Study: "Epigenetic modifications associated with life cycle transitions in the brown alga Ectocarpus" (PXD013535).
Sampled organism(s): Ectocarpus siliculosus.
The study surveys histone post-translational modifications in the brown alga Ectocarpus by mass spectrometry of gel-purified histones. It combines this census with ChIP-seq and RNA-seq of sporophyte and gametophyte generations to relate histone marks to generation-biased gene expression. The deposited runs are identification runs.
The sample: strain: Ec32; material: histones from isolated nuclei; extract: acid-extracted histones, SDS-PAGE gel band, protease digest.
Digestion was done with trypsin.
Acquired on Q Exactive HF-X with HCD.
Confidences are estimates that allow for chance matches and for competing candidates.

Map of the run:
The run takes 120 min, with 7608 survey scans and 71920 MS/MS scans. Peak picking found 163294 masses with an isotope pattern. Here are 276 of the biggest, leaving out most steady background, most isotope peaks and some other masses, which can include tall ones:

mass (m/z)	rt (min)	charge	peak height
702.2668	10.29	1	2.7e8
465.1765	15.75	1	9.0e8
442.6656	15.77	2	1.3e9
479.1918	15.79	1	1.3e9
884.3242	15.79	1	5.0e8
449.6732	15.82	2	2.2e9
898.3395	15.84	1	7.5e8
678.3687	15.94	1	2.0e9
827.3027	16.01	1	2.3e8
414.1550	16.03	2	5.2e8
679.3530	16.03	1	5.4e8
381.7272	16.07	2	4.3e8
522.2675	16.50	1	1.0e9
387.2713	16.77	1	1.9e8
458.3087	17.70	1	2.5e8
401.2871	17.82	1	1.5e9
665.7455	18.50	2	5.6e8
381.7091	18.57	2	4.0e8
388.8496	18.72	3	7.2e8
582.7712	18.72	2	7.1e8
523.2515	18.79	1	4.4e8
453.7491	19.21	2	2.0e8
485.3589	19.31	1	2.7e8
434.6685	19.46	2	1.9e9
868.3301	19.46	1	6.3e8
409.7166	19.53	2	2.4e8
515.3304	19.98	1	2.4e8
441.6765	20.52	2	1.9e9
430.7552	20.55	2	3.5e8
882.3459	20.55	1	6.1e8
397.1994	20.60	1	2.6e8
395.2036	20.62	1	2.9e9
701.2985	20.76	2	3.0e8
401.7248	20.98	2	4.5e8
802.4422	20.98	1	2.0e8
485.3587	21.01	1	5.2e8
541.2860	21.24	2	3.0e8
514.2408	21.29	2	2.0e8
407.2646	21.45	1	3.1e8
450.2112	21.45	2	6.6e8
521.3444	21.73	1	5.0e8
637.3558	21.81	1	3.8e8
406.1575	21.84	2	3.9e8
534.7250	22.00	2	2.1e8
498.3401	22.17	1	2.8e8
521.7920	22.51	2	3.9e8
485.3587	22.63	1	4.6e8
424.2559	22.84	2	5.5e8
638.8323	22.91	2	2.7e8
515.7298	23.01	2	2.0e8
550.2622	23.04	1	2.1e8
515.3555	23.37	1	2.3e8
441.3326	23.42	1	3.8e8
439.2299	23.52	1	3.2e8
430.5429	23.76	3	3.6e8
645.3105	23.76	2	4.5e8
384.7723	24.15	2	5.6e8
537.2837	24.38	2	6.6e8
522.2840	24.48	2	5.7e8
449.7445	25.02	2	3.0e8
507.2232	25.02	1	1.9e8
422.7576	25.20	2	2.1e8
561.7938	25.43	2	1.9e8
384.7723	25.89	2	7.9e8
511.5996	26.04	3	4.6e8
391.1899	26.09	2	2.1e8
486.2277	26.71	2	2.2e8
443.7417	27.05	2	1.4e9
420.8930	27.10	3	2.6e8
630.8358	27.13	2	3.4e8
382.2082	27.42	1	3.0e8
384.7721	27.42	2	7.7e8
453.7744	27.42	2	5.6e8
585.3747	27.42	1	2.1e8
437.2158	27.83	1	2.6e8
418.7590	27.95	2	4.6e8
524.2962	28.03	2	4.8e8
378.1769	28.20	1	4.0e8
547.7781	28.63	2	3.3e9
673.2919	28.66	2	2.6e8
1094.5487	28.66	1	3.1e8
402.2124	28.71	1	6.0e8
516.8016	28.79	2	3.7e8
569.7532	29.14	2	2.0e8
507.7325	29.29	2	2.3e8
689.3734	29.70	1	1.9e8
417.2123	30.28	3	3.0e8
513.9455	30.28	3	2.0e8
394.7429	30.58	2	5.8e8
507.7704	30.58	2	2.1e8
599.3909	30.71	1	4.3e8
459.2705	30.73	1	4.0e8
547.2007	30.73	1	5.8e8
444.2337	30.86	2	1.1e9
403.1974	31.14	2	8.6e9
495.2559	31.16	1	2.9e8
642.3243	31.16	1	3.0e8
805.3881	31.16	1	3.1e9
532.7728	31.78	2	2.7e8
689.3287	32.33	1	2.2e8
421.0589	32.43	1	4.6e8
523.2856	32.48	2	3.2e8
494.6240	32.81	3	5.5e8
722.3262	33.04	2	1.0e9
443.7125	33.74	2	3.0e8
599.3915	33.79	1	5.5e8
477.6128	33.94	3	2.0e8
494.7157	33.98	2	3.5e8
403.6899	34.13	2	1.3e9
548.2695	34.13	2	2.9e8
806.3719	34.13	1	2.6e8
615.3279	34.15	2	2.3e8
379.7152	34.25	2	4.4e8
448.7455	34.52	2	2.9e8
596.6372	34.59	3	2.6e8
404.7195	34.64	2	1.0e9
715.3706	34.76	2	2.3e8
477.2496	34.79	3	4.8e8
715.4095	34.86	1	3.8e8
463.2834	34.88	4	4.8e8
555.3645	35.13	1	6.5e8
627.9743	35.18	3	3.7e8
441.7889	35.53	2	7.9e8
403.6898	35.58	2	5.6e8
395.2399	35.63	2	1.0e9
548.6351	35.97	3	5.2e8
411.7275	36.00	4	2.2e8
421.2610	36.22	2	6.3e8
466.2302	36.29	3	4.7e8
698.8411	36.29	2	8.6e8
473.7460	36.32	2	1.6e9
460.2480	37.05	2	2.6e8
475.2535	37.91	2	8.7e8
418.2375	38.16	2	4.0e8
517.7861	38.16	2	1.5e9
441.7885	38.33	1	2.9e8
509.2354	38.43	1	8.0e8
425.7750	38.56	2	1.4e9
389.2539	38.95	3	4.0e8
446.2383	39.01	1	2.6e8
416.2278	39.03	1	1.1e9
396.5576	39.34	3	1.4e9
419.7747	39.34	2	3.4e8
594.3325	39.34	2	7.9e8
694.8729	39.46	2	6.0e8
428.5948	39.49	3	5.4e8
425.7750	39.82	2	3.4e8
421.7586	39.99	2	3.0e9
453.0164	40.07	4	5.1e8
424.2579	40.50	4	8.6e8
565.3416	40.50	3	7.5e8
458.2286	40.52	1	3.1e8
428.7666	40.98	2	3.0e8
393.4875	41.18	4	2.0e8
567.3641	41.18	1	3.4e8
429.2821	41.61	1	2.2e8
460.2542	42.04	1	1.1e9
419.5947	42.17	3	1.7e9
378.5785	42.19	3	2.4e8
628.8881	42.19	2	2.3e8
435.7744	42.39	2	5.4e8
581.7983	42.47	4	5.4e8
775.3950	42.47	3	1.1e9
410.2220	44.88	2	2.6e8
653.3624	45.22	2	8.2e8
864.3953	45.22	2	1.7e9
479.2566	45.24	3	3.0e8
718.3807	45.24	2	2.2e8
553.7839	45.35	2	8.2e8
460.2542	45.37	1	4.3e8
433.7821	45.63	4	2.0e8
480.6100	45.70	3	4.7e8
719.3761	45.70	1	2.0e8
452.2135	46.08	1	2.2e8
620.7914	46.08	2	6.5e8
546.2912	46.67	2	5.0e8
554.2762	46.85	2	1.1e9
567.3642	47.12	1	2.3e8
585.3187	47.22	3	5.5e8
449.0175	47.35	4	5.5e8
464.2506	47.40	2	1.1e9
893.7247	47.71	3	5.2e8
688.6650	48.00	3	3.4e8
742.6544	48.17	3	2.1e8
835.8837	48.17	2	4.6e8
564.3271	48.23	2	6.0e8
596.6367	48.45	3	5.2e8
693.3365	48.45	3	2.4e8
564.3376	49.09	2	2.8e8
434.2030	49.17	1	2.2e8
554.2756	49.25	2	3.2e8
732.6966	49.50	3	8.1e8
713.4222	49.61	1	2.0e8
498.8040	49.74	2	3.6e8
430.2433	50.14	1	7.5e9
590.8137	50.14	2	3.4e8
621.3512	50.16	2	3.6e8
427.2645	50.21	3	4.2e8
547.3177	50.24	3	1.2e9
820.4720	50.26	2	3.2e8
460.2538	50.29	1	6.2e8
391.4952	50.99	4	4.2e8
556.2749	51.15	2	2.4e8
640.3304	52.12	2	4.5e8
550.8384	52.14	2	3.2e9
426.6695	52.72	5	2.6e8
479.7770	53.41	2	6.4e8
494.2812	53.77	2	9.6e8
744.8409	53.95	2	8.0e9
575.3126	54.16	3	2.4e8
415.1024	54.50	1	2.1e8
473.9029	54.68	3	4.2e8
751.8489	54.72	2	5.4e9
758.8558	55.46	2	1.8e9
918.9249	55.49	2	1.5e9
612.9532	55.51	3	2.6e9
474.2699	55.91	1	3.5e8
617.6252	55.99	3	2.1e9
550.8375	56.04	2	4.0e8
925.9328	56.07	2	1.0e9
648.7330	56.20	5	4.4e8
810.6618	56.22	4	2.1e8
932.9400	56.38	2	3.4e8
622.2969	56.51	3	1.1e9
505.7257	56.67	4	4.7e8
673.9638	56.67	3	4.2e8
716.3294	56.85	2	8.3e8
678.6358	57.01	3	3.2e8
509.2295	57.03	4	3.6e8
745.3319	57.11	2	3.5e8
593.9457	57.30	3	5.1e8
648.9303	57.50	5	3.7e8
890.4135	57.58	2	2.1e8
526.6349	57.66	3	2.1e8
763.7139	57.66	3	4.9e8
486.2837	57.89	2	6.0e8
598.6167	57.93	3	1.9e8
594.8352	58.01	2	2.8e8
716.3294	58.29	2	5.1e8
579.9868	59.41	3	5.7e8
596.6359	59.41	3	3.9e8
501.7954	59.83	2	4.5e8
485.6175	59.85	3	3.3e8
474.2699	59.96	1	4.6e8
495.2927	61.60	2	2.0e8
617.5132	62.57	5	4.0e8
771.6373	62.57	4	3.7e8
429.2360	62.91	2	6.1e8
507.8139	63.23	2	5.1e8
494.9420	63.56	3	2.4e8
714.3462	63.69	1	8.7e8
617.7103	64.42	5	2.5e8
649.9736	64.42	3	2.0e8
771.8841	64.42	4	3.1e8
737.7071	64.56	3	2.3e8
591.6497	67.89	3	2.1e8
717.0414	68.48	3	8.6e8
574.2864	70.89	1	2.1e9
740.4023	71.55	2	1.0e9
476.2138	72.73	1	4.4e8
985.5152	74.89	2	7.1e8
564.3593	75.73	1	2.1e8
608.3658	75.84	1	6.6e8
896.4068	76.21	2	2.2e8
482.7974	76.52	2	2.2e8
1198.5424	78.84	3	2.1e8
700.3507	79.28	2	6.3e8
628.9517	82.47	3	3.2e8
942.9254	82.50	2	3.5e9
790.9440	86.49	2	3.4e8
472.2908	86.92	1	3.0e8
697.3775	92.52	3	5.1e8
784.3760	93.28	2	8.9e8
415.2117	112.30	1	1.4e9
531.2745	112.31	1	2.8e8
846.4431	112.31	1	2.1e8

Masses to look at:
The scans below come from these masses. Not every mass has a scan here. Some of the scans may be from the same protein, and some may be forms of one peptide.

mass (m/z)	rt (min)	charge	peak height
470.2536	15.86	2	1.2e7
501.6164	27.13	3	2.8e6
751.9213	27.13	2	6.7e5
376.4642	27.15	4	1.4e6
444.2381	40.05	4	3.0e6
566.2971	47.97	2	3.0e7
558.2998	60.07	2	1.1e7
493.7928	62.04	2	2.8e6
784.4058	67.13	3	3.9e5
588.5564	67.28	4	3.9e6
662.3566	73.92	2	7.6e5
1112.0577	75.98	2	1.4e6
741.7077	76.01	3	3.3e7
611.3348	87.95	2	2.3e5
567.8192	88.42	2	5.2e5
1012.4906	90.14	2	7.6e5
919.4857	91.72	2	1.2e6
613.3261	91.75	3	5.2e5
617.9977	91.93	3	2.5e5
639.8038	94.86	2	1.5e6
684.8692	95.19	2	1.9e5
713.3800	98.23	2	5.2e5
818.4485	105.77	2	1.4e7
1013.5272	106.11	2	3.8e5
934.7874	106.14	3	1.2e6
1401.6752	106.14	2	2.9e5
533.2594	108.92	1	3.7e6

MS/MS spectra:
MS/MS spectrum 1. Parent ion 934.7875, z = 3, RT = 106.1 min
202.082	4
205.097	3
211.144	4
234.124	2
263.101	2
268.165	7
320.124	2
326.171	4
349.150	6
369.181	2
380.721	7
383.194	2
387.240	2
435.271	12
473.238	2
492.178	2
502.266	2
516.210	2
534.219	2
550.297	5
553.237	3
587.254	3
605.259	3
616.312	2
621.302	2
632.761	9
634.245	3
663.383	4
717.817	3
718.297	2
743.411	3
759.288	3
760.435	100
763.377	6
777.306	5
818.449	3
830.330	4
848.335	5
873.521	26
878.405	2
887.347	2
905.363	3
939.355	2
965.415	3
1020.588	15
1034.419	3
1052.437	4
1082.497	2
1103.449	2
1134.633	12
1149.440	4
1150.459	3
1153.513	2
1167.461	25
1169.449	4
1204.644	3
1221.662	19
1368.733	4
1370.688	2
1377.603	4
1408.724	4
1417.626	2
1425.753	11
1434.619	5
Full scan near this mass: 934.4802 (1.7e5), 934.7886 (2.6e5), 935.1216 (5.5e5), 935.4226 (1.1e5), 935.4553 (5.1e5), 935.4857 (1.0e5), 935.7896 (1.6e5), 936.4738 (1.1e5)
Fragment assignments: 435.271 -> y3, 550.297 -> y4, 663.383 -> y5, 760.435 -> y6, 380.721 -> y6(2+), 873.521 -> y7, 1020.588 -> y8, 1134.633 -> y9, 1221.662 -> y10, 1368.733 -> y11, 1425.753 -> y12, 818.449 -> y14(2+), 534.219 -> b5, 605.259 -> b6, 777.306 -> b8, 905.363 -> b10, 1052.437 -> b11, 1167.461 -> b12, 1377.603 -> b14, 1434.619 -> b15, 743.411 -> y6-NH3, 1204.644 -> y10-NH3, 1408.724 -> y12-NH3, 369.181 -> b4-H2O, 516.210 -> b5-H2O, 587.254 -> b6-H2O, 830.330 -> b9-H2O, 887.347 -> b10-H2O, 1034.419 -> b11-H2O, 202.082 -> int. SN, 205.097 -> int. GF, 211.144 -> int. PL, 263.101 -> int. FD, 268.165 -> int. PLG, 320.124 -> int. GFD, 326.171 -> int. DPL, 349.150 -> int. FSN, 383.194 -> int. DPLG, 473.238 -> int. FDPL, 502.266 -> int. PLGFS, 616.312 -> int. PLGFSN
Proposed peptides:
- LDGTM[Oxidation]AGDAGFDPLGFSNFIPLDFLR 99%
From: Light harvesting complex protein (LHCP34, D7FWB9)

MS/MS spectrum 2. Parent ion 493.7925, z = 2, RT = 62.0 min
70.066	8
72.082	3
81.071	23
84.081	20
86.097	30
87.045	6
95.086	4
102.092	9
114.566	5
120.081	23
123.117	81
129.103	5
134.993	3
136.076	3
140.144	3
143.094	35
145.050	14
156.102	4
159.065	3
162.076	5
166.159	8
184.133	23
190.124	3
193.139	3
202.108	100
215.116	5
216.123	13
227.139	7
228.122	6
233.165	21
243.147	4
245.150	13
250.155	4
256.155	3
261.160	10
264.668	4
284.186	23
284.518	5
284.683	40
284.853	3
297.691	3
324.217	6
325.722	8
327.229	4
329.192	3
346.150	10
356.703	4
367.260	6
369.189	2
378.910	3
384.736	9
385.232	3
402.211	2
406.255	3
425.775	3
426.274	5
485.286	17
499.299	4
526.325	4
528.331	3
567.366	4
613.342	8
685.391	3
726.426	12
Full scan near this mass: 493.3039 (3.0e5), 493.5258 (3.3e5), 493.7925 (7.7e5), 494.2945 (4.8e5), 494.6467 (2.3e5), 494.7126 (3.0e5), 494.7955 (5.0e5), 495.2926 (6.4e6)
Fragment assignments: -
Proposed peptides: no reliable match

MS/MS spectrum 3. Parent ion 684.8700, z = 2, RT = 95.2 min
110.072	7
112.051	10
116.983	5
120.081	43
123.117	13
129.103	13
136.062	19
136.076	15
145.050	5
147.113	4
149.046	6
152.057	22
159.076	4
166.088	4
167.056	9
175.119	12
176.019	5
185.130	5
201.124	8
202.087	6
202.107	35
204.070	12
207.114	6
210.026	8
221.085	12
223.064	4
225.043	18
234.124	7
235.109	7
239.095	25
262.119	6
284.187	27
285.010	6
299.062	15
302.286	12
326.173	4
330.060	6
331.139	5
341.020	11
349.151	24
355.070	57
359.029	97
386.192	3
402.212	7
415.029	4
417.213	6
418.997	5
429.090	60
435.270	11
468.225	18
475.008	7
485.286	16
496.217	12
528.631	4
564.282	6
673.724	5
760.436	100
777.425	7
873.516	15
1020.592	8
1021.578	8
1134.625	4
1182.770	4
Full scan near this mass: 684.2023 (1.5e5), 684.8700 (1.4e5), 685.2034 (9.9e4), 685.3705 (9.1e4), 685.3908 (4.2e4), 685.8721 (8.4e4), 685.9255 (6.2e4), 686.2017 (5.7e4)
Against scan 1, this peptide measures about 1433.62 Da lighter. Recurring here: scan 1's y3, y6, y7, y8 and y9.
Fragment assignments: 175.119 -> y1, 435.270 -> y3, 760.436 -> y6, 873.516 -> y7, 1020.592 -> y8, 1134.625 -> y9, 235.109 -> b2, 349.151 -> b3, 496.217 -> b4, 331.139 -> b3-H2O, 207.114 -> a2, 468.225 -> a4, 326.173 -> int. PLD, 120.081 -> immonium F
Proposed peptides:
- FSNFIPLDFLR 99%
From: Light harvesting complex protein (LHCP34, D7FWB9)

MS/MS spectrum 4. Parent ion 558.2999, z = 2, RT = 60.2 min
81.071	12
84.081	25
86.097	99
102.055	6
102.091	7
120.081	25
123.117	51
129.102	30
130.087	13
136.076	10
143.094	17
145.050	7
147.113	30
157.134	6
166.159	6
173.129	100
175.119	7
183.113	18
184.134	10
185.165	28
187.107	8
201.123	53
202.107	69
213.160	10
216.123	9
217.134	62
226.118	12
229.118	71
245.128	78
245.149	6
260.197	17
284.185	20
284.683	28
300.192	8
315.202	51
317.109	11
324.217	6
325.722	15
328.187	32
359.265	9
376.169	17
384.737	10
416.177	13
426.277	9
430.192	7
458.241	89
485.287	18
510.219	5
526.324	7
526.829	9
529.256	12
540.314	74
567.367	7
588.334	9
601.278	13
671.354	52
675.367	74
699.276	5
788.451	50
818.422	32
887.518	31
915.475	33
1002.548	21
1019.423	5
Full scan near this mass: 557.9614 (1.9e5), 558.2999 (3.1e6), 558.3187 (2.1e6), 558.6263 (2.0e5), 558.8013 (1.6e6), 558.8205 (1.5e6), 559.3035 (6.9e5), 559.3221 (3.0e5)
Fragment assignments: 147.113 -> y1, 315.202 -> y3, 540.314 -> y5, 671.354 -> y6, 818.422 -> y7, 915.475 -> y8, 458.241 -> y8(2+), 201.123 -> b2, 129.102 -> y1-H2O, 130.087 -> y1-NH3, 183.113 -> b2-H2O, 173.129 -> a2, 376.169 -> int. PFM, 601.278 -> int. PFMPQ, 84.081 -> immonium K-NH3, 86.097 -> immonium L/I, 120.081 -> immonium F
Proposed peptides:
- SLPFMPQPAK 99%
From: Light harvesting complex protein (LHCP34, D7FWB9)

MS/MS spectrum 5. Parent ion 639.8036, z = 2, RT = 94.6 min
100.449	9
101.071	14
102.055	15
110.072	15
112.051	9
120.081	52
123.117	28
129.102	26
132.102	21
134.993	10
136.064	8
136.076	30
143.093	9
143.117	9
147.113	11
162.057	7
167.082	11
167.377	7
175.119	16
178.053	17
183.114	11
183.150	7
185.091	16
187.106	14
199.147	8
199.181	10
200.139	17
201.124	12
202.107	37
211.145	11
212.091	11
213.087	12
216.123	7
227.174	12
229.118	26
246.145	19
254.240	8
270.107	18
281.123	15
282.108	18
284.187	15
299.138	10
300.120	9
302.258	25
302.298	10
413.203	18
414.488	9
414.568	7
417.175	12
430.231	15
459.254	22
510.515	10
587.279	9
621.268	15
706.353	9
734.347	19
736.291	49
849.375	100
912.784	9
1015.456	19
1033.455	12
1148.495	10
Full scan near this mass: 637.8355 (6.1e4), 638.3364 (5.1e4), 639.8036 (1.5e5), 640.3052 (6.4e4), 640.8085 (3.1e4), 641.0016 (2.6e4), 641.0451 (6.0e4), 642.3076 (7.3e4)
Fragment assignments: 132.102 -> y1, 246.145 -> y2, 430.231 -> y4, 211.145 -> b2, 587.279 -> b6, 734.347 -> b7, 849.375 -> b8, 1033.455 -> b10, 229.118 -> y2-NH3, 413.203 -> y4-NH3, 1148.495 -> y11-NH3, 1015.456 -> b10-H2O, 183.150 -> a2, 706.353 -> a7, 270.107 -> int. PGD, 282.108 -> int. DPS-H2O, 300.120 -> int. DPS, 417.175 -> int. PGDF, 621.268 -> int. PGDFGF, 120.081 -> immonium F
Proposed peptides:
- IPGDFGFDPSNL 99%
From: Light harvesting complex protein (LHCP34, D7FWB9)

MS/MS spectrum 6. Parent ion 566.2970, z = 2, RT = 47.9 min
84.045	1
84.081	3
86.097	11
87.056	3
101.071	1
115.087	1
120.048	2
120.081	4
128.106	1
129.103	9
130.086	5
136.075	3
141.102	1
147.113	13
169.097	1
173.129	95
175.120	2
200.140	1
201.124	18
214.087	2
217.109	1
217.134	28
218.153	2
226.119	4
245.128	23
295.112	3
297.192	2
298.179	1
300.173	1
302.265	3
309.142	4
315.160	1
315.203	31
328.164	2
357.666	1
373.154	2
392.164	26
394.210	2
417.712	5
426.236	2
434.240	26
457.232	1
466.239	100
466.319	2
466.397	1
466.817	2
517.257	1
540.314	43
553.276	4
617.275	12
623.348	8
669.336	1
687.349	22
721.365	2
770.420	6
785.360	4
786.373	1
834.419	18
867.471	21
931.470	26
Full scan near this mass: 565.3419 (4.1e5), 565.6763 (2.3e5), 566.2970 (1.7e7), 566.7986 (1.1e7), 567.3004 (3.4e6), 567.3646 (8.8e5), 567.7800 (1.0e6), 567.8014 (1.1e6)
Relative to scan 4, this peptide measures about 15.99 Da heavier. The peaks in common include scan 4's b2, y1, y3 and y5. Moved by the same mass, divided by the ion's charge: scan 4's y6 to 687.349, y7 to 834.419, y8 to 931.470, y8(2+) to 466.239.
Fragment assignments: 147.113 -> y1, 218.153 -> y2, 315.203 -> y3, 540.314 -> y5, 687.349 -> y6, 834.419 -> y7, 417.712 -> y7(2+), 931.470 -> y8, 466.239 -> y8(2+), 201.124 -> b2, 298.179 -> b3, 129.103 -> y1-H2O, 130.086 -> y1-NH3, 200.140 -> y2-H2O, 297.192 -> y3-H2O, 426.236 -> y4-NH3, 623.348 -> y6-CH4SO, 770.420 -> y7-CH4SO, 867.471 -> y8-CH4SO, 434.240 -> y8-CH4SO(2+), 173.129 -> a2, 141.102 -> int. PA-CO, 169.097 -> int. PA, 217.134 -> int. PF-CO, 226.119 -> int. PQ, 245.128 -> int. PF, 295.112 -> int. FM[Oxidation], 373.154 -> int. M[Oxidation]PQ, 392.164 -> int. PFM[Oxidation], 394.210 -> int. PQPA, 617.275 -> int. PFM[Oxidation]PQ, 84.045 -> immonium Q-NH3, 84.081 -> immonium K-NH3, 86.097 -> immonium L/I, 101.071 -> immonium Q, 120.081 -> immonium F
Proposed peptides:
- SLPFM[Oxidation]PQPAK 99%
From: Light harvesting complex protein (LHCP34, D7FWB9)

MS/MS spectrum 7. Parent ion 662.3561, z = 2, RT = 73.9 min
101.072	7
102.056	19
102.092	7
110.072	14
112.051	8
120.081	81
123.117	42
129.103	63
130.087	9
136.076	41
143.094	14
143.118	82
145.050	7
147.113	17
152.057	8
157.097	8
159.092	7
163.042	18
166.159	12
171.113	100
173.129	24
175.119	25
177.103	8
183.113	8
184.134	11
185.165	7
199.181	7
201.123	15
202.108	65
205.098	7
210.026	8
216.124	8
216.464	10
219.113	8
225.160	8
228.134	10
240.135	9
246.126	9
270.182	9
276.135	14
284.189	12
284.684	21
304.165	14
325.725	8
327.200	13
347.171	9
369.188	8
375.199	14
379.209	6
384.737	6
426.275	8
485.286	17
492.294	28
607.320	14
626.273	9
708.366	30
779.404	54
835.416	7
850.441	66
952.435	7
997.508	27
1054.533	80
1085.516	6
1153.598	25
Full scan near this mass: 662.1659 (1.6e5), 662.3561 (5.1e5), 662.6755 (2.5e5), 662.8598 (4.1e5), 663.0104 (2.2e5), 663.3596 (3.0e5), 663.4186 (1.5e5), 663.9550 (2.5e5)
Fragment assignments: 175.119 -> y1, 379.209 -> y3, 492.294 -> y4, 607.320 -> y5, 708.366 -> y6, 779.404 -> y7, 850.441 -> y8, 997.508 -> y9, 1054.533 -> y10, 1153.598 -> y11, 171.113 -> b2, 270.182 -> b3, 327.200 -> b4, 143.118 -> a2, 129.103 -> int. VG-CO, 157.097 -> int. VG, 177.103 -> int. GF-CO, 205.098 -> int. GF, 219.113 -> int. FA, 276.135 -> int. GFA, 304.165 -> int. VGF, 347.171 -> int. GFAA, 120.081 -> immonium F
Proposed peptides:
- AVVGFAATDLGFR 99%
From: Light harvesting complex protein (LHCP34, D7FWB9)

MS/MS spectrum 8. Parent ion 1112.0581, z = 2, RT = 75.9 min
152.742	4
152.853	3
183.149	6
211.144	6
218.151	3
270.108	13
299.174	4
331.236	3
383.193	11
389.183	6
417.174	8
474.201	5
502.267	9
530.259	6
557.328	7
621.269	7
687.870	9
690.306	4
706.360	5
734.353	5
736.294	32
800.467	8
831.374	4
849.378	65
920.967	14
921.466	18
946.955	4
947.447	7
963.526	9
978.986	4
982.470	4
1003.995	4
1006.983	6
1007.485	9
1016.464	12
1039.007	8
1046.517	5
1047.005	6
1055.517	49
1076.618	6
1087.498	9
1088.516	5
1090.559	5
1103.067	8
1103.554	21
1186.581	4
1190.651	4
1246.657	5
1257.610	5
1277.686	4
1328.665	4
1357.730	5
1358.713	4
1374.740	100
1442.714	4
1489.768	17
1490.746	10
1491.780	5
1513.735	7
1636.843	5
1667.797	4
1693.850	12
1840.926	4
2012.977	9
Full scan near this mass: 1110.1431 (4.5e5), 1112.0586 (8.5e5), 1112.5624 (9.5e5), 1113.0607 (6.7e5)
Against scan 5, this peptide measures about 944.51 Da heavier. Shared peaks include scan 5's b2, b7 and b8. Shifted by that mass: that scan's y1 to 1076.618 (y9 here), y2 to 1190.651 (y10 here), y4 to 1374.740 (y12 here).
Fragment assignments: 218.151 -> y2, 331.236 -> y3, 557.328 -> y5, 800.467 -> y7, 963.526 -> y8, 1076.618 -> y9, 1190.651 -> y10, 1277.686 -> y11, 1374.740 -> y12, 687.870 -> y12(2+), 1489.768 -> y13, 1636.843 -> y14, 1693.850 -> y15, 1840.926 -> y16, 920.967 -> y16(2+), 2012.977 -> y18, 1006.983 -> y18(2+), 1055.517 -> y19(2+), 211.144 -> b2, 383.193 -> b4, 530.259 -> b5, 734.353 -> b7, 849.378 -> b8, 946.955 -> b17(2+), 1039.007 -> b19(2+), 1357.730 -> y12-NH3, 1046.517 -> y19-H2O(2+), 1047.005 -> y19-NH3(2+), 831.374 -> b8-H2O, 183.149 -> a2, 502.267 -> a5, 706.360 -> a7, 1103.067 -> parent-H2O(2+), 1103.554 -> parent-NH3(2+), 270.108 -> int. PGD, 417.174 -> int. PGDF, 474.201 -> int. PGDFG, 621.269 -> int. PGDFGF, 921.466 -> y16(2+) 13C, 1007.485 -> y18(2+) 13C
Proposed peptides:
- IPGDFGFDPSNLYSRPELAK 99%
From: Light harvesting complex protein (LHCP34, D7FWB9)

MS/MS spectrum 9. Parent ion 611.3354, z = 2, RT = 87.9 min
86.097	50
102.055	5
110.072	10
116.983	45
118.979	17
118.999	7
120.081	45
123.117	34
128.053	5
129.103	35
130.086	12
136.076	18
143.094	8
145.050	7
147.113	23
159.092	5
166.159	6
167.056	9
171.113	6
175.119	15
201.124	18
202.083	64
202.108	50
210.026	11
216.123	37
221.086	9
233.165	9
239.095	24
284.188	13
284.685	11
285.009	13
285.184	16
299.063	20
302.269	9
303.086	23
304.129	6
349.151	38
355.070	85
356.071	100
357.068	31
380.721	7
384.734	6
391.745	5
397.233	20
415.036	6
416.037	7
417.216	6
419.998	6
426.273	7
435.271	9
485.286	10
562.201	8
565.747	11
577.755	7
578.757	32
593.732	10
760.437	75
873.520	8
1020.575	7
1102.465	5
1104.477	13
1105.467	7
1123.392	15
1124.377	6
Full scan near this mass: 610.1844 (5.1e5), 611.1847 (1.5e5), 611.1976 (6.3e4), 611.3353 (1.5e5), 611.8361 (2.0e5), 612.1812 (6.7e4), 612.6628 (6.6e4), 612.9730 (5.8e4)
Compared with scan 3, the neutral mass is about 147.07 Da lighter. Recurring here: that scan's y1, y3, y6 and y7. Shifted by that mass: that scan's b3 to 202.083 (b2 here), b4 to 349.151 (b3 here).
Fragment assignments: 175.119 -> y1, 435.271 -> y3, 760.437 -> y6, 380.721 -> y6(2+), 873.520 -> y7, 202.083 -> b2, 349.151 -> b3, 86.097 -> immonium L/I, 120.081 -> immonium F
Proposed peptides:
- SNFIPLDFLR 98%
From: Light harvesting complex protein (LHCP34, D7FWB9)

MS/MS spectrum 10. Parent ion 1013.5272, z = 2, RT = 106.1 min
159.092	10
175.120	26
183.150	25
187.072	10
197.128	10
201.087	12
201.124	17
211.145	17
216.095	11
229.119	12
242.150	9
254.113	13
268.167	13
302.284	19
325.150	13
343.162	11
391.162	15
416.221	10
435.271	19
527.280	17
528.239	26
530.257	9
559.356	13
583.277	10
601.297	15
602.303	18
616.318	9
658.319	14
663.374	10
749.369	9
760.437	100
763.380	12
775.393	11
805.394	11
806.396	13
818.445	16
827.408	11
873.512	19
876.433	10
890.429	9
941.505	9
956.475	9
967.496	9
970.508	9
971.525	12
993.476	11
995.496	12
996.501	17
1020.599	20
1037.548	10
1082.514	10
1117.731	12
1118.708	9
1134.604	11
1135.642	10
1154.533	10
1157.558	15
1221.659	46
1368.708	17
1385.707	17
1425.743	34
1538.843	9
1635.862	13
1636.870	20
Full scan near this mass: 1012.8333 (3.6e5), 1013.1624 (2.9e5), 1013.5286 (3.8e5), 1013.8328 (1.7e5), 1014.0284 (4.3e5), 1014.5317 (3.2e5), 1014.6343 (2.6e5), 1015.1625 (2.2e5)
Against scan 3, the neutral mass is about 657.31 Da heavier. Recurring here: that scan's y1, y3, y6, y7 and y8.
Fragment assignments: 175.120 -> y1, 435.271 -> y3, 663.374 -> y5, 760.437 -> y6, 873.512 -> y7, 1020.599 -> y8, 1221.659 -> y10, 1368.708 -> y11, 1425.743 -> y12, 1538.843 -> y13, 1635.862 -> y14, 818.445 -> y14(2+), 391.162 -> b4, 601.297 -> b6, 658.319 -> b7, 805.394 -> b8, 583.277 -> b6-H2O, 183.150 -> int. PL-CO, 201.124 -> int. LD-CO, 211.145 -> int. PL, 229.119 -> int. LD, 268.167 -> int. PLG, 1636.870 -> y14 13C
Proposed peptides:
- AGFDPLGFSNFIPLDFLR 99%
From: Light harvesting complex protein (LHCP34, D7FWB9)

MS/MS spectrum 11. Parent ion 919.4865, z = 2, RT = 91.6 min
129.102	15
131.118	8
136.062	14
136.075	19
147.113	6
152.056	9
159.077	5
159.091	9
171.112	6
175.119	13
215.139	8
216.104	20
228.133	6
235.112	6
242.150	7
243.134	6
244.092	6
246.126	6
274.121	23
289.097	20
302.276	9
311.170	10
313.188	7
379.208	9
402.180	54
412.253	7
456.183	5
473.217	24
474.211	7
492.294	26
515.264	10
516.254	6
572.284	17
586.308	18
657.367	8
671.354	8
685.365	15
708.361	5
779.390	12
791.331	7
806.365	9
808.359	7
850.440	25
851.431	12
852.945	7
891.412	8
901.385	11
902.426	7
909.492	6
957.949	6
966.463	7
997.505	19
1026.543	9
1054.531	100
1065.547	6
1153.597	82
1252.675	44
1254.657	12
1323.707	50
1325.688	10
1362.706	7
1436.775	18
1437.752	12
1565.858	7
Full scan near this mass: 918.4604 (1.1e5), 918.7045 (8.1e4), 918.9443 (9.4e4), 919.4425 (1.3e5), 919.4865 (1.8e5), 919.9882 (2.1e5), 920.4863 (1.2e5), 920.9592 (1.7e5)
Against scan 7, this peptide measures about 514.26 Da heavier. The peaks in common include that scan's y3, y4, y6, y7, y8, y9, y10 and y11. Moved by the same mass: scan 7's b2 to 685.365 (b6 here).
Fragment assignments: 175.119 -> y1, 379.208 -> y3, 492.294 -> y4, 708.361 -> y6, 779.390 -> y7, 850.440 -> y8, 997.505 -> y9, 1054.531 -> y10, 1153.597 -> y11, 1252.675 -> y12, 1323.707 -> y13, 1436.775 -> y14, 274.121 -> b2, 402.180 -> b3, 515.264 -> b4, 586.308 -> b5, 685.365 -> b6, 246.126 -> a2, 171.112 -> int. AV, 242.150 -> int. QL, 289.097 -> int. C[Carbamidomethyl]Q, 313.188 -> int. QLA, 412.253 -> int. QLAV, 473.217 -> int. C[Carbamidomethyl]QLA
Proposed peptides:
- IC[Carbamidomethyl]QLAVVGFAATDLGFR 99%
From: Light harvesting complex protein (LHCP34, D7FWB9)

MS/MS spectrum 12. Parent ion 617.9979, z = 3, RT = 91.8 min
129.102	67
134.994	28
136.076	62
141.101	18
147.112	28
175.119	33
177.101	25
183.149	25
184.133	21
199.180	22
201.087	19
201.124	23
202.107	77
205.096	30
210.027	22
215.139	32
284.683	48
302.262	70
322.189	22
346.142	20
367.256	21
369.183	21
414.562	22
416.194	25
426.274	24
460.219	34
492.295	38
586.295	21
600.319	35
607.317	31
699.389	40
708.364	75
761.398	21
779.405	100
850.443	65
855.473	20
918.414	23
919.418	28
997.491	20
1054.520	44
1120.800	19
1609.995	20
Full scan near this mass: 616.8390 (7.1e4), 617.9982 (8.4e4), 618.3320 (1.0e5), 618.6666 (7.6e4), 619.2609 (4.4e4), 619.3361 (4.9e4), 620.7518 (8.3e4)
Relative to scan 11, this peptide measures about 14.01 Da heavier. The peaks in common include scan 11's y1, y4, y6, y7, y8, y9 and y10. Moved by the same mass: scan 11's b3 to 416.194, b5 to 600.319, b6 to 699.389.
Fragment assignments: 175.119 -> y1, 322.189 -> y2, 492.295 -> y4, 607.317 -> y5, 708.364 -> y6, 779.405 -> y7, 850.443 -> y8, 997.491 -> y9, 1054.520 -> y10, 416.194 -> b3, 600.319 -> b5, 699.389 -> b6, 855.473 -> b8, 761.398 -> y7-H2O
Proposed peptides:
- IC[Propionamide]QLAVVGFAATDLGFR 70%
From: Light harvesting complex protein (LHCP34, D7FWB9), if the peptide is right

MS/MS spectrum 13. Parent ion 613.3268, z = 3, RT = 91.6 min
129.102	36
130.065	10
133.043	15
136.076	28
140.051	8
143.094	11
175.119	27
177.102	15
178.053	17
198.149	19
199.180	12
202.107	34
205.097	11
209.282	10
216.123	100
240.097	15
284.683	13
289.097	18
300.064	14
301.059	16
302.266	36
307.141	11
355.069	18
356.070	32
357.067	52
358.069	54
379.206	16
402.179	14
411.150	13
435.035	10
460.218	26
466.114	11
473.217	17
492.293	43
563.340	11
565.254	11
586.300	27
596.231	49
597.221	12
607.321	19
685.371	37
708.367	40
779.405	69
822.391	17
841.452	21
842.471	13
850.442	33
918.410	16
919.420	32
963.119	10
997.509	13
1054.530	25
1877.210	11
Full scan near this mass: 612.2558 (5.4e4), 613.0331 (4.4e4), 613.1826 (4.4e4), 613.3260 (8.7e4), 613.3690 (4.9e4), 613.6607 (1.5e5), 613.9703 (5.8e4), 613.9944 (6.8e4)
The same neutral mass as scan 11, at another charge and at about the same time. Shared peaks include scan 11's y1, y3, y4, y6, y7, y8, y9 and y10.
Fragment assignments: 175.119 -> y1, 379.206 -> y3, 492.293 -> y4, 607.321 -> y5, 708.367 -> y6, 779.405 -> y7, 850.442 -> y8, 997.509 -> y9, 1054.530 -> y10, 402.179 -> b3, 586.300 -> b5, 685.371 -> b6, 841.452 -> b8, 473.217 -> int. C[Carbamidomethyl]QLA, 133.043 -> immonium C(cam)
Proposed peptides:
- IC[Carbamidomethyl]QLAVVGFAATDLGFR 99%
From: Light harvesting complex protein (LHCP34, D7FWB9)

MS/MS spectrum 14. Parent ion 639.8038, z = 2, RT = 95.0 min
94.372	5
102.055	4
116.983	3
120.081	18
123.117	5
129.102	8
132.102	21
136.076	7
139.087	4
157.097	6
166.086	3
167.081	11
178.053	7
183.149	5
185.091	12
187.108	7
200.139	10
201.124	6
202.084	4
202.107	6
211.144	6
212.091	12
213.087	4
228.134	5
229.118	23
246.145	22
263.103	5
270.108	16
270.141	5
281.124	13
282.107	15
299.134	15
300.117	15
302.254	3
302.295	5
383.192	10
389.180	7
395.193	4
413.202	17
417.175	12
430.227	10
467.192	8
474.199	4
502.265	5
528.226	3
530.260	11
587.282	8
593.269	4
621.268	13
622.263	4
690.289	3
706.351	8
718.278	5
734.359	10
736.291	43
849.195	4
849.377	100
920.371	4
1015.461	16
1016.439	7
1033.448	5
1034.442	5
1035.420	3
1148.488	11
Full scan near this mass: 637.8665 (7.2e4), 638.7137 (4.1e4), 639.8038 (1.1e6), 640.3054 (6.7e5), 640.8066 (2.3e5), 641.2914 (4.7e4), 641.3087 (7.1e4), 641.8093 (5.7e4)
The same precursor as scan 5 and at about the same time. Recurring here: scan 5's b2, b6, b8, y1, y2 and y4.
Fragment assignments: 132.102 -> y1, 246.145 -> y2, 430.227 -> y4, 211.144 -> b2, 383.192 -> b4, 530.260 -> b5, 587.282 -> b6, 849.377 -> b8, 228.134 -> y2-H2O, 229.118 -> y2-NH3, 413.202 -> y4-NH3, 528.226 -> y5-NH3, 1148.488 -> y11-NH3, 1015.461 -> b10-H2O, 183.149 -> a2, 502.265 -> a5, 157.097 -> int. PS-CO, 167.081 -> int. PS-H2O, 185.091 -> int. PS, 202.084 -> int. SN, 213.087 -> int. DP, 263.103 -> int. DF, 270.108 -> int. PGD, 281.124 -> int. PSN-H2O, 282.107 -> int. DPS-H2O, 299.134 -> int. PSN, 300.117 -> int. DPS, 417.175 -> int. PGDF, 467.192 -> int. DFGF, 474.199 -> int. PGDFG, 621.268 -> int. PGDFGF, 120.081 -> immonium F
Proposed peptides:
- IPGDFGFDPSNL 99%
From: Light harvesting complex protein (LHCP34, D7FWB9)

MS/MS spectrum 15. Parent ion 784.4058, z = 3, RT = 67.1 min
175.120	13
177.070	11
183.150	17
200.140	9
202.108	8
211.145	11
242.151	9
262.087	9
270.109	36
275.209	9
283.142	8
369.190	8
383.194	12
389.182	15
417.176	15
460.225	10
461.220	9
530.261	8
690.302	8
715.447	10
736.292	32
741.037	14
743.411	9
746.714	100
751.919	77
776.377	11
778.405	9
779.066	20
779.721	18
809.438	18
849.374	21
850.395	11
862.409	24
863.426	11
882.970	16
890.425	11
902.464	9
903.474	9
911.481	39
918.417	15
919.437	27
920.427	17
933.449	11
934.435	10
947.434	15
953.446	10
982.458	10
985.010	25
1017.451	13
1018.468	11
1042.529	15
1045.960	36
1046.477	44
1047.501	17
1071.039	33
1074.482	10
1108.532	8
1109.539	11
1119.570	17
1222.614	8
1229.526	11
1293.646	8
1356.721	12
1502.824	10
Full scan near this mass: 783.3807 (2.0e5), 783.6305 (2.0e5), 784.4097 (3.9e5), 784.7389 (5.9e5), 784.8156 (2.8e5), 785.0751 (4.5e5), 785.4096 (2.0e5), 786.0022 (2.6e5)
Against scan 8, this peptide measures about 128.09 Da heavier. Shared peaks include that scan's b2, b4, b5 and b8. Shifted by that mass, divided by the ion's charge: that scan's y12 to 1502.824 (y13 here), y12(2+) to 751.919 (y13(2+) here), y16(2+) to 985.010 (y17(2+) here), y18(2+) to 1071.039 (y19(2+) here), y19(2+) to 1119.570 (y20(2+) here).
Fragment assignments: 275.209 -> y2, 1502.824 -> y13, 751.919 -> y13(2+), 809.438 -> y14(2+), 882.970 -> y15(2+), 911.481 -> y16(2+), 985.010 -> y17(2+), 1042.529 -> y18(2+), 1071.039 -> y19(2+), 1119.570 -> y20(2+), 746.714 -> y20(3+), 211.145 -> b2, 383.194 -> b4, 530.261 -> b5, 849.374 -> b8, 743.411 -> y13-NH3(2+), 902.464 -> y16-H2O(2+), 183.150 -> a2, 778.405 -> parent-H2O(3+), 270.109 -> int. PGD, 417.176 -> int. PGDF
Proposed peptides:
- IPGDFGFDPSNLYSRPELAKK 90%
From: Light harvesting complex protein (LHCP34, D7FWB9)

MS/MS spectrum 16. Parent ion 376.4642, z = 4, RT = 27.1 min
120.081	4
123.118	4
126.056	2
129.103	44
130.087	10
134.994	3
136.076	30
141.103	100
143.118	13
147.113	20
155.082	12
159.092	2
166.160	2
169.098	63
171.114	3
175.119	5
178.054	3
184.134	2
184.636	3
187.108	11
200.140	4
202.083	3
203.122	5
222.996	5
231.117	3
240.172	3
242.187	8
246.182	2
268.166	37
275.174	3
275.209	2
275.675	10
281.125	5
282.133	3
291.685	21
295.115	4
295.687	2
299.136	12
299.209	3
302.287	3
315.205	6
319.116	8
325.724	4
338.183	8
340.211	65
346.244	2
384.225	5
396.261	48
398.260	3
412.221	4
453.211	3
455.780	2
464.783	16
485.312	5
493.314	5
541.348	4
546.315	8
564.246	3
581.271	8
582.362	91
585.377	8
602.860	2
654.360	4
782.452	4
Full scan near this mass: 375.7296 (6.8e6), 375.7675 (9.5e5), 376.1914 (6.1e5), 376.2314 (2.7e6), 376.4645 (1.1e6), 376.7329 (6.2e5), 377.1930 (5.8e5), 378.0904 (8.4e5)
Fragment assignments: 147.113 -> y1, 275.209 -> y2, 346.244 -> y3, 464.783 -> y8(2+), 546.315 -> y9(2+), 602.860 -> y10(2+), 299.136 -> b3, 412.221 -> b4, 129.103 -> y1-H2O, 130.087 -> y1-NH3, 455.780 -> y8-H2O(2+), 281.125 -> b3-H2O, 384.225 -> a4, 136.076 -> immonium Y
Proposed peptides:
- PSNLYSRPELAKK 85%
From: Light harvesting complex protein (LHCP34, D7FWB9)

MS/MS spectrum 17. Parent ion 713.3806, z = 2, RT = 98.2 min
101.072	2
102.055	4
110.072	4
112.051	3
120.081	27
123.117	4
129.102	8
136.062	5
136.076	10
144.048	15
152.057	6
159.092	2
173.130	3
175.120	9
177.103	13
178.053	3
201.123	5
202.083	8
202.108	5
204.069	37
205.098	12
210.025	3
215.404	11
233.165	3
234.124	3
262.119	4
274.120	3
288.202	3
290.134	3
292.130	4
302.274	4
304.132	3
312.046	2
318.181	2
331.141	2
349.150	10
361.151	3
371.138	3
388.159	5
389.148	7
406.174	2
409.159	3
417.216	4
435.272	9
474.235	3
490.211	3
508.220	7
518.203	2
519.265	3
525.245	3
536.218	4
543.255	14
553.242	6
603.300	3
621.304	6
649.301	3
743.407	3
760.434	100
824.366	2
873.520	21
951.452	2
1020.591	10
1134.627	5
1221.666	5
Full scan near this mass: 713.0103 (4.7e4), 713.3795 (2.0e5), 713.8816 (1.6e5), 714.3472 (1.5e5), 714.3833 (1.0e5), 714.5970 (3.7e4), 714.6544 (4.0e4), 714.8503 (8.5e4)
Against scan 3, the neutral mass is about 57.02 Da heavier. The peaks in common include that scan's y1, y3, y6, y7, y8 and y9. Shifted by that mass: that scan's b2 to 292.130 (b3 here), b3 to 406.174 (b4 here), b4 to 553.242 (b5 here).
Fragment assignments: 175.120 -> y1, 288.202 -> y2, 435.272 -> y3, 760.434 -> y6, 873.520 -> y7, 1020.591 -> y8, 1134.627 -> y9, 1221.666 -> y10, 205.098 -> b2, 292.130 -> b3, 406.174 -> b4, 553.242 -> b5, 743.407 -> y6-NH3, 274.120 -> b3-H2O, 388.159 -> b4-H2O, 389.148 -> b4-NH3, 536.218 -> b5-NH3, 649.301 -> b6-NH3, 177.103 -> a2, 525.245 -> a5, 202.083 -> int. SN, 234.124 -> int. NF-CO, 262.119 -> int. NF, 331.141 -> int. FSN-H2O, 349.150 -> int. FSN, 120.081 -> immonium F
Proposed peptides:
- GFSNFIPLDFLR 99%
From: Light harvesting complex protein (LHCP34, D7FWB9)

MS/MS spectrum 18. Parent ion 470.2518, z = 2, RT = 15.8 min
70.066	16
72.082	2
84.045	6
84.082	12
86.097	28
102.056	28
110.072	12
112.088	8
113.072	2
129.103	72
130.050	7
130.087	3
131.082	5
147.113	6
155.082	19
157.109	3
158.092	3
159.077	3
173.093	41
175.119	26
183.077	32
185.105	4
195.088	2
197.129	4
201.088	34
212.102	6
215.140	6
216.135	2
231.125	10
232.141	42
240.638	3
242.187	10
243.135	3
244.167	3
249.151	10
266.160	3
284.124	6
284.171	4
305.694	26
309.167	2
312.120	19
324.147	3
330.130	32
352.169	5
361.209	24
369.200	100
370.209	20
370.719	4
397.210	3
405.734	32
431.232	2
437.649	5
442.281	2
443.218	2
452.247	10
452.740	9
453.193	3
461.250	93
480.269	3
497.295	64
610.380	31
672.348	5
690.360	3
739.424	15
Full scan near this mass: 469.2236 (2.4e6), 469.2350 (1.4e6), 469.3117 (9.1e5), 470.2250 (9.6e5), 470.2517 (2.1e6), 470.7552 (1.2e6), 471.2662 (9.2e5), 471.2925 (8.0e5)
Fragment assignments: 175.119 -> y1, 232.141 -> y2, 369.200 -> y3, 497.295 -> y4, 249.151 -> y4(2+), 610.380 -> y5, 305.694 -> y5(2+), 739.424 -> y6, 405.734 -> y7(2+), 201.088 -> b2, 330.130 -> b3, 443.218 -> b4, 157.109 -> y1-H2O, 158.092 -> y1-NH3, 480.269 -> y4-NH3, 240.638 -> y4-NH3(2+), 361.209 -> y6-H2O(2+), 183.077 -> b2-H2O, 312.120 -> b3-H2O, 690.360 -> b6-H2O, 102.056 -> a1, 173.093 -> a2, 461.250 -> parent-H2O(2+), 195.088 -> int. HG, 215.140 -> int. EI-CO, 242.187 -> int. IK, 243.135 -> int. EI, 266.160 -> int. KH, 84.045 -> immonium E-H2O, 84.082 -> immonium K-NH3, 86.097 -> immonium L/I, 110.072 -> immonium H, 112.088 -> immonium R-NH3
Proposed peptides:
- EAEIKHGR 45%
- EAELKHGR 45%
Leucine and isoleucine cannot be told apart here.
From: Light harvesting complex protein (LHCP34, D7FWB9)

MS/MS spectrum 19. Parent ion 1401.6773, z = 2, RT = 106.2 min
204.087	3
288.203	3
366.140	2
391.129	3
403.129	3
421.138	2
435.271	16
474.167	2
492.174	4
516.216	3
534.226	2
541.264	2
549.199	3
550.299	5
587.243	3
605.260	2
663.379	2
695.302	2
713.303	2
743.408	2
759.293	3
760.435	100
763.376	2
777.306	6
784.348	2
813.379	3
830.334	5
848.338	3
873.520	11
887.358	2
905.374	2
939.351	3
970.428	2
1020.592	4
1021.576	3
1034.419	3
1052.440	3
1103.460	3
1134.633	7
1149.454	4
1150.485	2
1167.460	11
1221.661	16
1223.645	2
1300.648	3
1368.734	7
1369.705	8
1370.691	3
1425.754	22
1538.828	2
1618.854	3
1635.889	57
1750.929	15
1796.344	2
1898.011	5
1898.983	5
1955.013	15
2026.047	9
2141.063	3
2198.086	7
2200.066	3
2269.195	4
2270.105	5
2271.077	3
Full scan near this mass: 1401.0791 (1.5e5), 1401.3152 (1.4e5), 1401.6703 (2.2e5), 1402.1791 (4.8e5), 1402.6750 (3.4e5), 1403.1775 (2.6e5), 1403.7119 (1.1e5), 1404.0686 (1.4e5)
Same neutral mass as scan 1, in a different charge state and at about the same time. Shared peaks include that scan's y5, y6, y7, y8, y9, y10, y11 and y12.
Fragment assignments: 288.203 -> y2, 435.271 -> y3, 550.299 -> y4, 663.379 -> y5, 760.435 -> y6, 873.520 -> y7, 1020.592 -> y8, 1134.633 -> y9, 1221.661 -> y10, 1368.734 -> y11, 1425.754 -> y12, 1538.828 -> y13, 1635.889 -> y14, 1750.929 -> y15, 1898.011 -> y16, 1955.013 -> y17, 2026.047 -> y18, 2141.063 -> y19, 2198.086 -> y20, 534.226 -> b5, 605.260 -> b6, 777.306 -> b8, 848.338 -> b9, 905.374 -> b10, 1052.440 -> b11, 1167.460 -> b12, 743.408 -> y6-NH3, 1618.854 -> y14-NH3, 516.216 -> b5-H2O, 541.264 -> b6-CH4SO, 587.243 -> b6-H2O, 759.293 -> b8-H2O, 784.348 -> b9-CH4SO, 830.334 -> b9-H2O, 887.358 -> b10-H2O, 1034.419 -> b11-H2O, 1103.460 -> b12-CH4SO, 1149.454 -> b12-H2O, 391.129 -> int. M[Oxidation]AGD, 421.138 -> int. DGTM[Oxidation]
Proposed peptides:
- LDGTM[Oxidation]AGDAGFDPLGFSNFIPLDFLR 99%
From: Light harvesting complex protein (LHCP34, D7FWB9)

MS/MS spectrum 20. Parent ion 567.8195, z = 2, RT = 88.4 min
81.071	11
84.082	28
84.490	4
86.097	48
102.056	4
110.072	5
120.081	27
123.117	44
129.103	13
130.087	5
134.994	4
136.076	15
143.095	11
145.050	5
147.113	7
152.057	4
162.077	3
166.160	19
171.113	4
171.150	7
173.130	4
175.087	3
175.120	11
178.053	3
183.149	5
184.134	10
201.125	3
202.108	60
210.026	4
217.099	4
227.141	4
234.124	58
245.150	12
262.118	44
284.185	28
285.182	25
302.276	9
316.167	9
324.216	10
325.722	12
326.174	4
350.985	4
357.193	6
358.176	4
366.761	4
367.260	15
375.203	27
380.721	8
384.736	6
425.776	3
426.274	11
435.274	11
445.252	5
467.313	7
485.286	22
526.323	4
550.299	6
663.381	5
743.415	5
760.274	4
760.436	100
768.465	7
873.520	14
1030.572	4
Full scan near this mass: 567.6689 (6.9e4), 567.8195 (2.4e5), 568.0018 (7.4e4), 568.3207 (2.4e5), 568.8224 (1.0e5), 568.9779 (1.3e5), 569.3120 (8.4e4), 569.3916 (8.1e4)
Against scan 9, this peptide measures about 87.03 Da lighter. The peaks in common include that scan's y1, y3, y6, y6(2+) and y7. Shifted by that mass: scan 9's b3 to 262.118 (b2 here).
Fragment assignments: 175.120 -> y1, 435.274 -> y3, 550.299 -> y4, 663.381 -> y5, 760.436 -> y6, 380.721 -> y6(2+), 873.520 -> y7, 262.118 -> b2, 375.203 -> b3, 743.415 -> y6-NH3, 357.193 -> b3-H2O, 358.176 -> b3-NH3, 234.124 -> a2, 326.174 -> int. PLD, 86.097 -> immonium L/I, 120.081 -> immonium F
Proposed peptides:
- NFIPLDFLR 99%
From: Light harvesting complex protein (LHCP34, D7FWB9)

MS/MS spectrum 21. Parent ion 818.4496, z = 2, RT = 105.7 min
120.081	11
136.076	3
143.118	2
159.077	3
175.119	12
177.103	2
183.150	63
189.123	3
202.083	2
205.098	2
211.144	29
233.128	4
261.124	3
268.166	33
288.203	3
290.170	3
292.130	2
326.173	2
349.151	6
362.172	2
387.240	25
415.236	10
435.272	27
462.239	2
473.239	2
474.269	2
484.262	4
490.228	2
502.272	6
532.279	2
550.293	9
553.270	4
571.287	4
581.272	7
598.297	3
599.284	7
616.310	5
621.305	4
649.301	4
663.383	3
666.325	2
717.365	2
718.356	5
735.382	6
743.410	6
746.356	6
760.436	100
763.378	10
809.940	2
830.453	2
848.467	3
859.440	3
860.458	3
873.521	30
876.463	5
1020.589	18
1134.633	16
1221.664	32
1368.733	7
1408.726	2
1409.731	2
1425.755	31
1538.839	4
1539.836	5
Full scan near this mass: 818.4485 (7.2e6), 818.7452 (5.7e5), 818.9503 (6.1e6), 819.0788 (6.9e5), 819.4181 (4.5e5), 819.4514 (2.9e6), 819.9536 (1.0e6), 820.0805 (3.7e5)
Against scan 17, this peptide measures about 210.14 Da heavier. The peaks in common include that scan's y1, y2, y3, y6, y7, y8, y9 and y10. Moved by the same mass: scan 17's b2 to 415.236 (b4 here), b3 to 502.272 (b5 here), b4 to 616.310 (b6 here), b5 to 763.378 (b7 here).
Fragment assignments: 175.119 -> y1, 288.203 -> y2, 435.272 -> y3, 550.293 -> y4, 663.383 -> y5, 760.436 -> y6, 873.521 -> y7, 1020.589 -> y8, 1134.633 -> y9, 1221.664 -> y10, 1368.733 -> y11, 1425.755 -> y12, 1538.839 -> y13, 211.144 -> b2, 268.166 -> b3, 415.236 -> b4, 502.272 -> b5, 616.310 -> b6, 763.378 -> b7, 876.463 -> b8, 743.410 -> y6-NH3, 1408.726 -> y12-NH3, 598.297 -> b6-H2O, 599.284 -> b6-NH3, 746.356 -> b7-NH3, 859.440 -> b8-NH3, 183.150 -> a2, 387.240 -> a4, 474.269 -> a5, 735.382 -> a7, 848.467 -> a8, 809.940 -> parent-NH3(2+), 177.103 -> int. GF-CO, 202.083 -> int. SN, 205.098 -> int. GF, 292.130 -> int. GFS, 326.173 -> int. PLD, 349.151 -> int. FSN, 473.239 -> int. PLDF, 120.081 -> immonium F, 1409.731 -> y12-NH3 13C, 1539.836 -> y13 13C
Proposed peptides:
- PLGFSNFIPLDFLR 99%
From: Light harvesting complex protein (LHCP34, D7FWB9)

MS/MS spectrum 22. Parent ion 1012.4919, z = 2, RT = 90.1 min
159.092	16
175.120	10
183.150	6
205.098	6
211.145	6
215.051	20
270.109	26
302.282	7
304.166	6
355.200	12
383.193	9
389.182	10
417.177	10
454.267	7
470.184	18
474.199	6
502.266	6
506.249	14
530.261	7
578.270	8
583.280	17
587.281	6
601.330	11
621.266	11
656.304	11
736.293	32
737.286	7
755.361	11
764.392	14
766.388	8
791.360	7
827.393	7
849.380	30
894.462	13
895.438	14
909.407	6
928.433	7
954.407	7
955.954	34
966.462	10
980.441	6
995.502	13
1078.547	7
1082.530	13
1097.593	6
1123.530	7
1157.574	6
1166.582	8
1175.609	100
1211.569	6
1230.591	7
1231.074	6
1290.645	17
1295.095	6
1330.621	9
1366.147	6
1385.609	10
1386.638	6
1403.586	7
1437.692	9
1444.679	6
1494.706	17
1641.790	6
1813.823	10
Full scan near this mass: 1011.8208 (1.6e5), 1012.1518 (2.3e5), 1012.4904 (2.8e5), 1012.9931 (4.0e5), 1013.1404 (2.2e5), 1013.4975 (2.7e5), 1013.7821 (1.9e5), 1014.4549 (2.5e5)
Compared with scan 8, this peptide measures about 199.13 Da lighter. The peaks in common include scan 8's b2, b4, b5 and b8. Shifted by that mass: that scan's y7 to 601.330 (y5 here), y8 to 764.392 (y6 here), y11 to 1078.547 (y9 here), y12 to 1175.609 (y10 here), y13 to 1290.645 (y11 here).
Fragment assignments: 601.330 -> y5, 764.392 -> y6, 1078.547 -> y9, 1175.609 -> y10, 1290.645 -> y11, 1437.692 -> y12, 1494.706 -> y13, 1641.790 -> y14, 1813.823 -> y16, 955.954 -> y17(2+), 211.145 -> b2, 383.193 -> b4, 530.261 -> b5, 587.281 -> b6, 849.380 -> b8, 1157.574 -> y10-H2O, 928.433 -> b9-H2O, 183.150 -> a2, 355.200 -> a4, 502.266 -> a5, 270.109 -> int. PGD, 417.177 -> int. PGDF, 474.199 -> int. PGDFG, 621.266 -> int. PGDFGF
Proposed peptides:
- IPGDFGFDPSNLYSRPEL 99%
From: Light harvesting complex protein (LHCP34, D7FWB9)

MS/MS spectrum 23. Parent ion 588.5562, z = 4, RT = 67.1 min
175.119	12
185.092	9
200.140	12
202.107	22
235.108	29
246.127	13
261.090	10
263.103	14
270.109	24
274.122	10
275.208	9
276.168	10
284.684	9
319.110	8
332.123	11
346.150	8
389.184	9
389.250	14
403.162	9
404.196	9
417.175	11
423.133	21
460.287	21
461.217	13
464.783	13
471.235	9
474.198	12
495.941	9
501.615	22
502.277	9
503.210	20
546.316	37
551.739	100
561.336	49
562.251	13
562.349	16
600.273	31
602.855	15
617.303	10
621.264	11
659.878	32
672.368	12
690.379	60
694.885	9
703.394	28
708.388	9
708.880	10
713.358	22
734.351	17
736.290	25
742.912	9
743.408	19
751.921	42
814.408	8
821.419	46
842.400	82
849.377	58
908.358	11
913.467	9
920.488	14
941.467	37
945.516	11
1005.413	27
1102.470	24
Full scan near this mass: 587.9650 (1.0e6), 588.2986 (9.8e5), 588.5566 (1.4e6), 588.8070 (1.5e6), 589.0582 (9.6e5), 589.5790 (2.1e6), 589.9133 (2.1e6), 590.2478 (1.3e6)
The same neutral mass as scan 15, in a different charge state and at about the same time. The peaks in common include that scan's b8, y2 and y13(2+).
Fragment assignments: 275.208 -> y2, 464.783 -> y8(2+), 546.316 -> y9(2+), 602.855 -> y10(2+), 659.878 -> y11(2+), 703.394 -> y12(2+), 751.921 -> y13(2+), 501.615 -> y13(3+), 734.351 -> b7, 849.377 -> b8, 694.885 -> y12-NH3(2+), 742.912 -> y13-H2O(2+), 743.408 -> y13-NH3(2+), 270.109 -> int. PGD, 417.175 -> int. PGDF, 474.198 -> int. PGDFG, 621.264 -> int. PGDFGF
Proposed peptides:
- IPGDFGFDPSNLYSRPELAKK 90%
From: Light harvesting complex protein (LHCP34, D7FWB9)
Probably mixed in: DRQAELEVMETALTR, 3+, precursor 587.96. Ions: 175.119 -> y1, 276.168 -> y2, 389.250 -> y3, 460.287 -> y4, 471.235 -> b4, 561.336 -> y5, 600.273 -> b5, 690.379 -> y6, 713.358 -> b6, 821.419 -> y7, 842.400 -> b7, 920.488 -> y8, 941.467 -> b8

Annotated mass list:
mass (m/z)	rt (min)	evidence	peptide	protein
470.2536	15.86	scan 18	EAEIKHGR (I or L uncertain)	LHCP34
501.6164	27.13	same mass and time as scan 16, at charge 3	PSNLYSRPELAKK	LHCP34
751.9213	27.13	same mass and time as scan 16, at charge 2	PSNLYSRPELAKK	LHCP34
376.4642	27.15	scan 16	PSNLYSRPELAKK	LHCP34
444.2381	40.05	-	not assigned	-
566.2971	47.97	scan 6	SLPFM[Oxidation]PQPAK	LHCP34
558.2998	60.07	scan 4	SLPFMPQPAK	LHCP34
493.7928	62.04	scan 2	not assigned	-
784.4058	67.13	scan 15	IPGDFGFDPSNLYSRPELAKK	LHCP34
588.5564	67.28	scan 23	IPGDFGFDPSNLYSRPELAKK	LHCP34
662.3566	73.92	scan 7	AVVGFAATDLGFR	LHCP34
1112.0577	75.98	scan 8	IPGDFGFDPSNLYSRPELAK	LHCP34
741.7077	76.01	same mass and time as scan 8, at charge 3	IPGDFGFDPSNLYSRPELAK	LHCP34
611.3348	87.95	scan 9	SNFIPLDFLR	LHCP34
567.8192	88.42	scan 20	NFIPLDFLR	LHCP34
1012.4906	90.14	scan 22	IPGDFGFDPSNLYSRPEL	LHCP34
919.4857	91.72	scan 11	IC[Carbamidomethyl]QLAVVGFAATDLGFR	LHCP34
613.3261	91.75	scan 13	IC[Carbamidomethyl]QLAVVGFAATDLGFR	LHCP34
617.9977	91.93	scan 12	IC[Propionamide]QLAVVGFAATDLGFR (uncertain)	LHCP34, if the peptide is right
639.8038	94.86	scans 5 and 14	IPGDFGFDPSNL	LHCP34
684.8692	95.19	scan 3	FSNFIPLDFLR	LHCP34
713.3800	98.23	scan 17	GFSNFIPLDFLR	LHCP34
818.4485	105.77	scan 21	PLGFSNFIPLDFLR	LHCP34
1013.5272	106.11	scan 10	AGFDPLGFSNFIPLDFLR	LHCP34
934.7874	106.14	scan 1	LDGTM[Oxidation]AGDAGFDPLGFSNFIPLDFLR	LHCP34
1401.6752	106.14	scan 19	LDGTM[Oxidation]AGDAGFDPLGFSNFIPLDFLR	LHCP34
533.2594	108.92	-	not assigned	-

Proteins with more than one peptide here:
- Scans 1, 3, 4, 5, 6, 7, 8, 9, 10, 11, 13, 14, 15, 16, 17, 18, 19, 20, 21, 22 and 23: 16 peptides of Light harvesting complex protein (LHCP34, D7FWB9). These scans cover residues 43-103 and 154-174 of its 211 residues. Scan 12 may belong here too.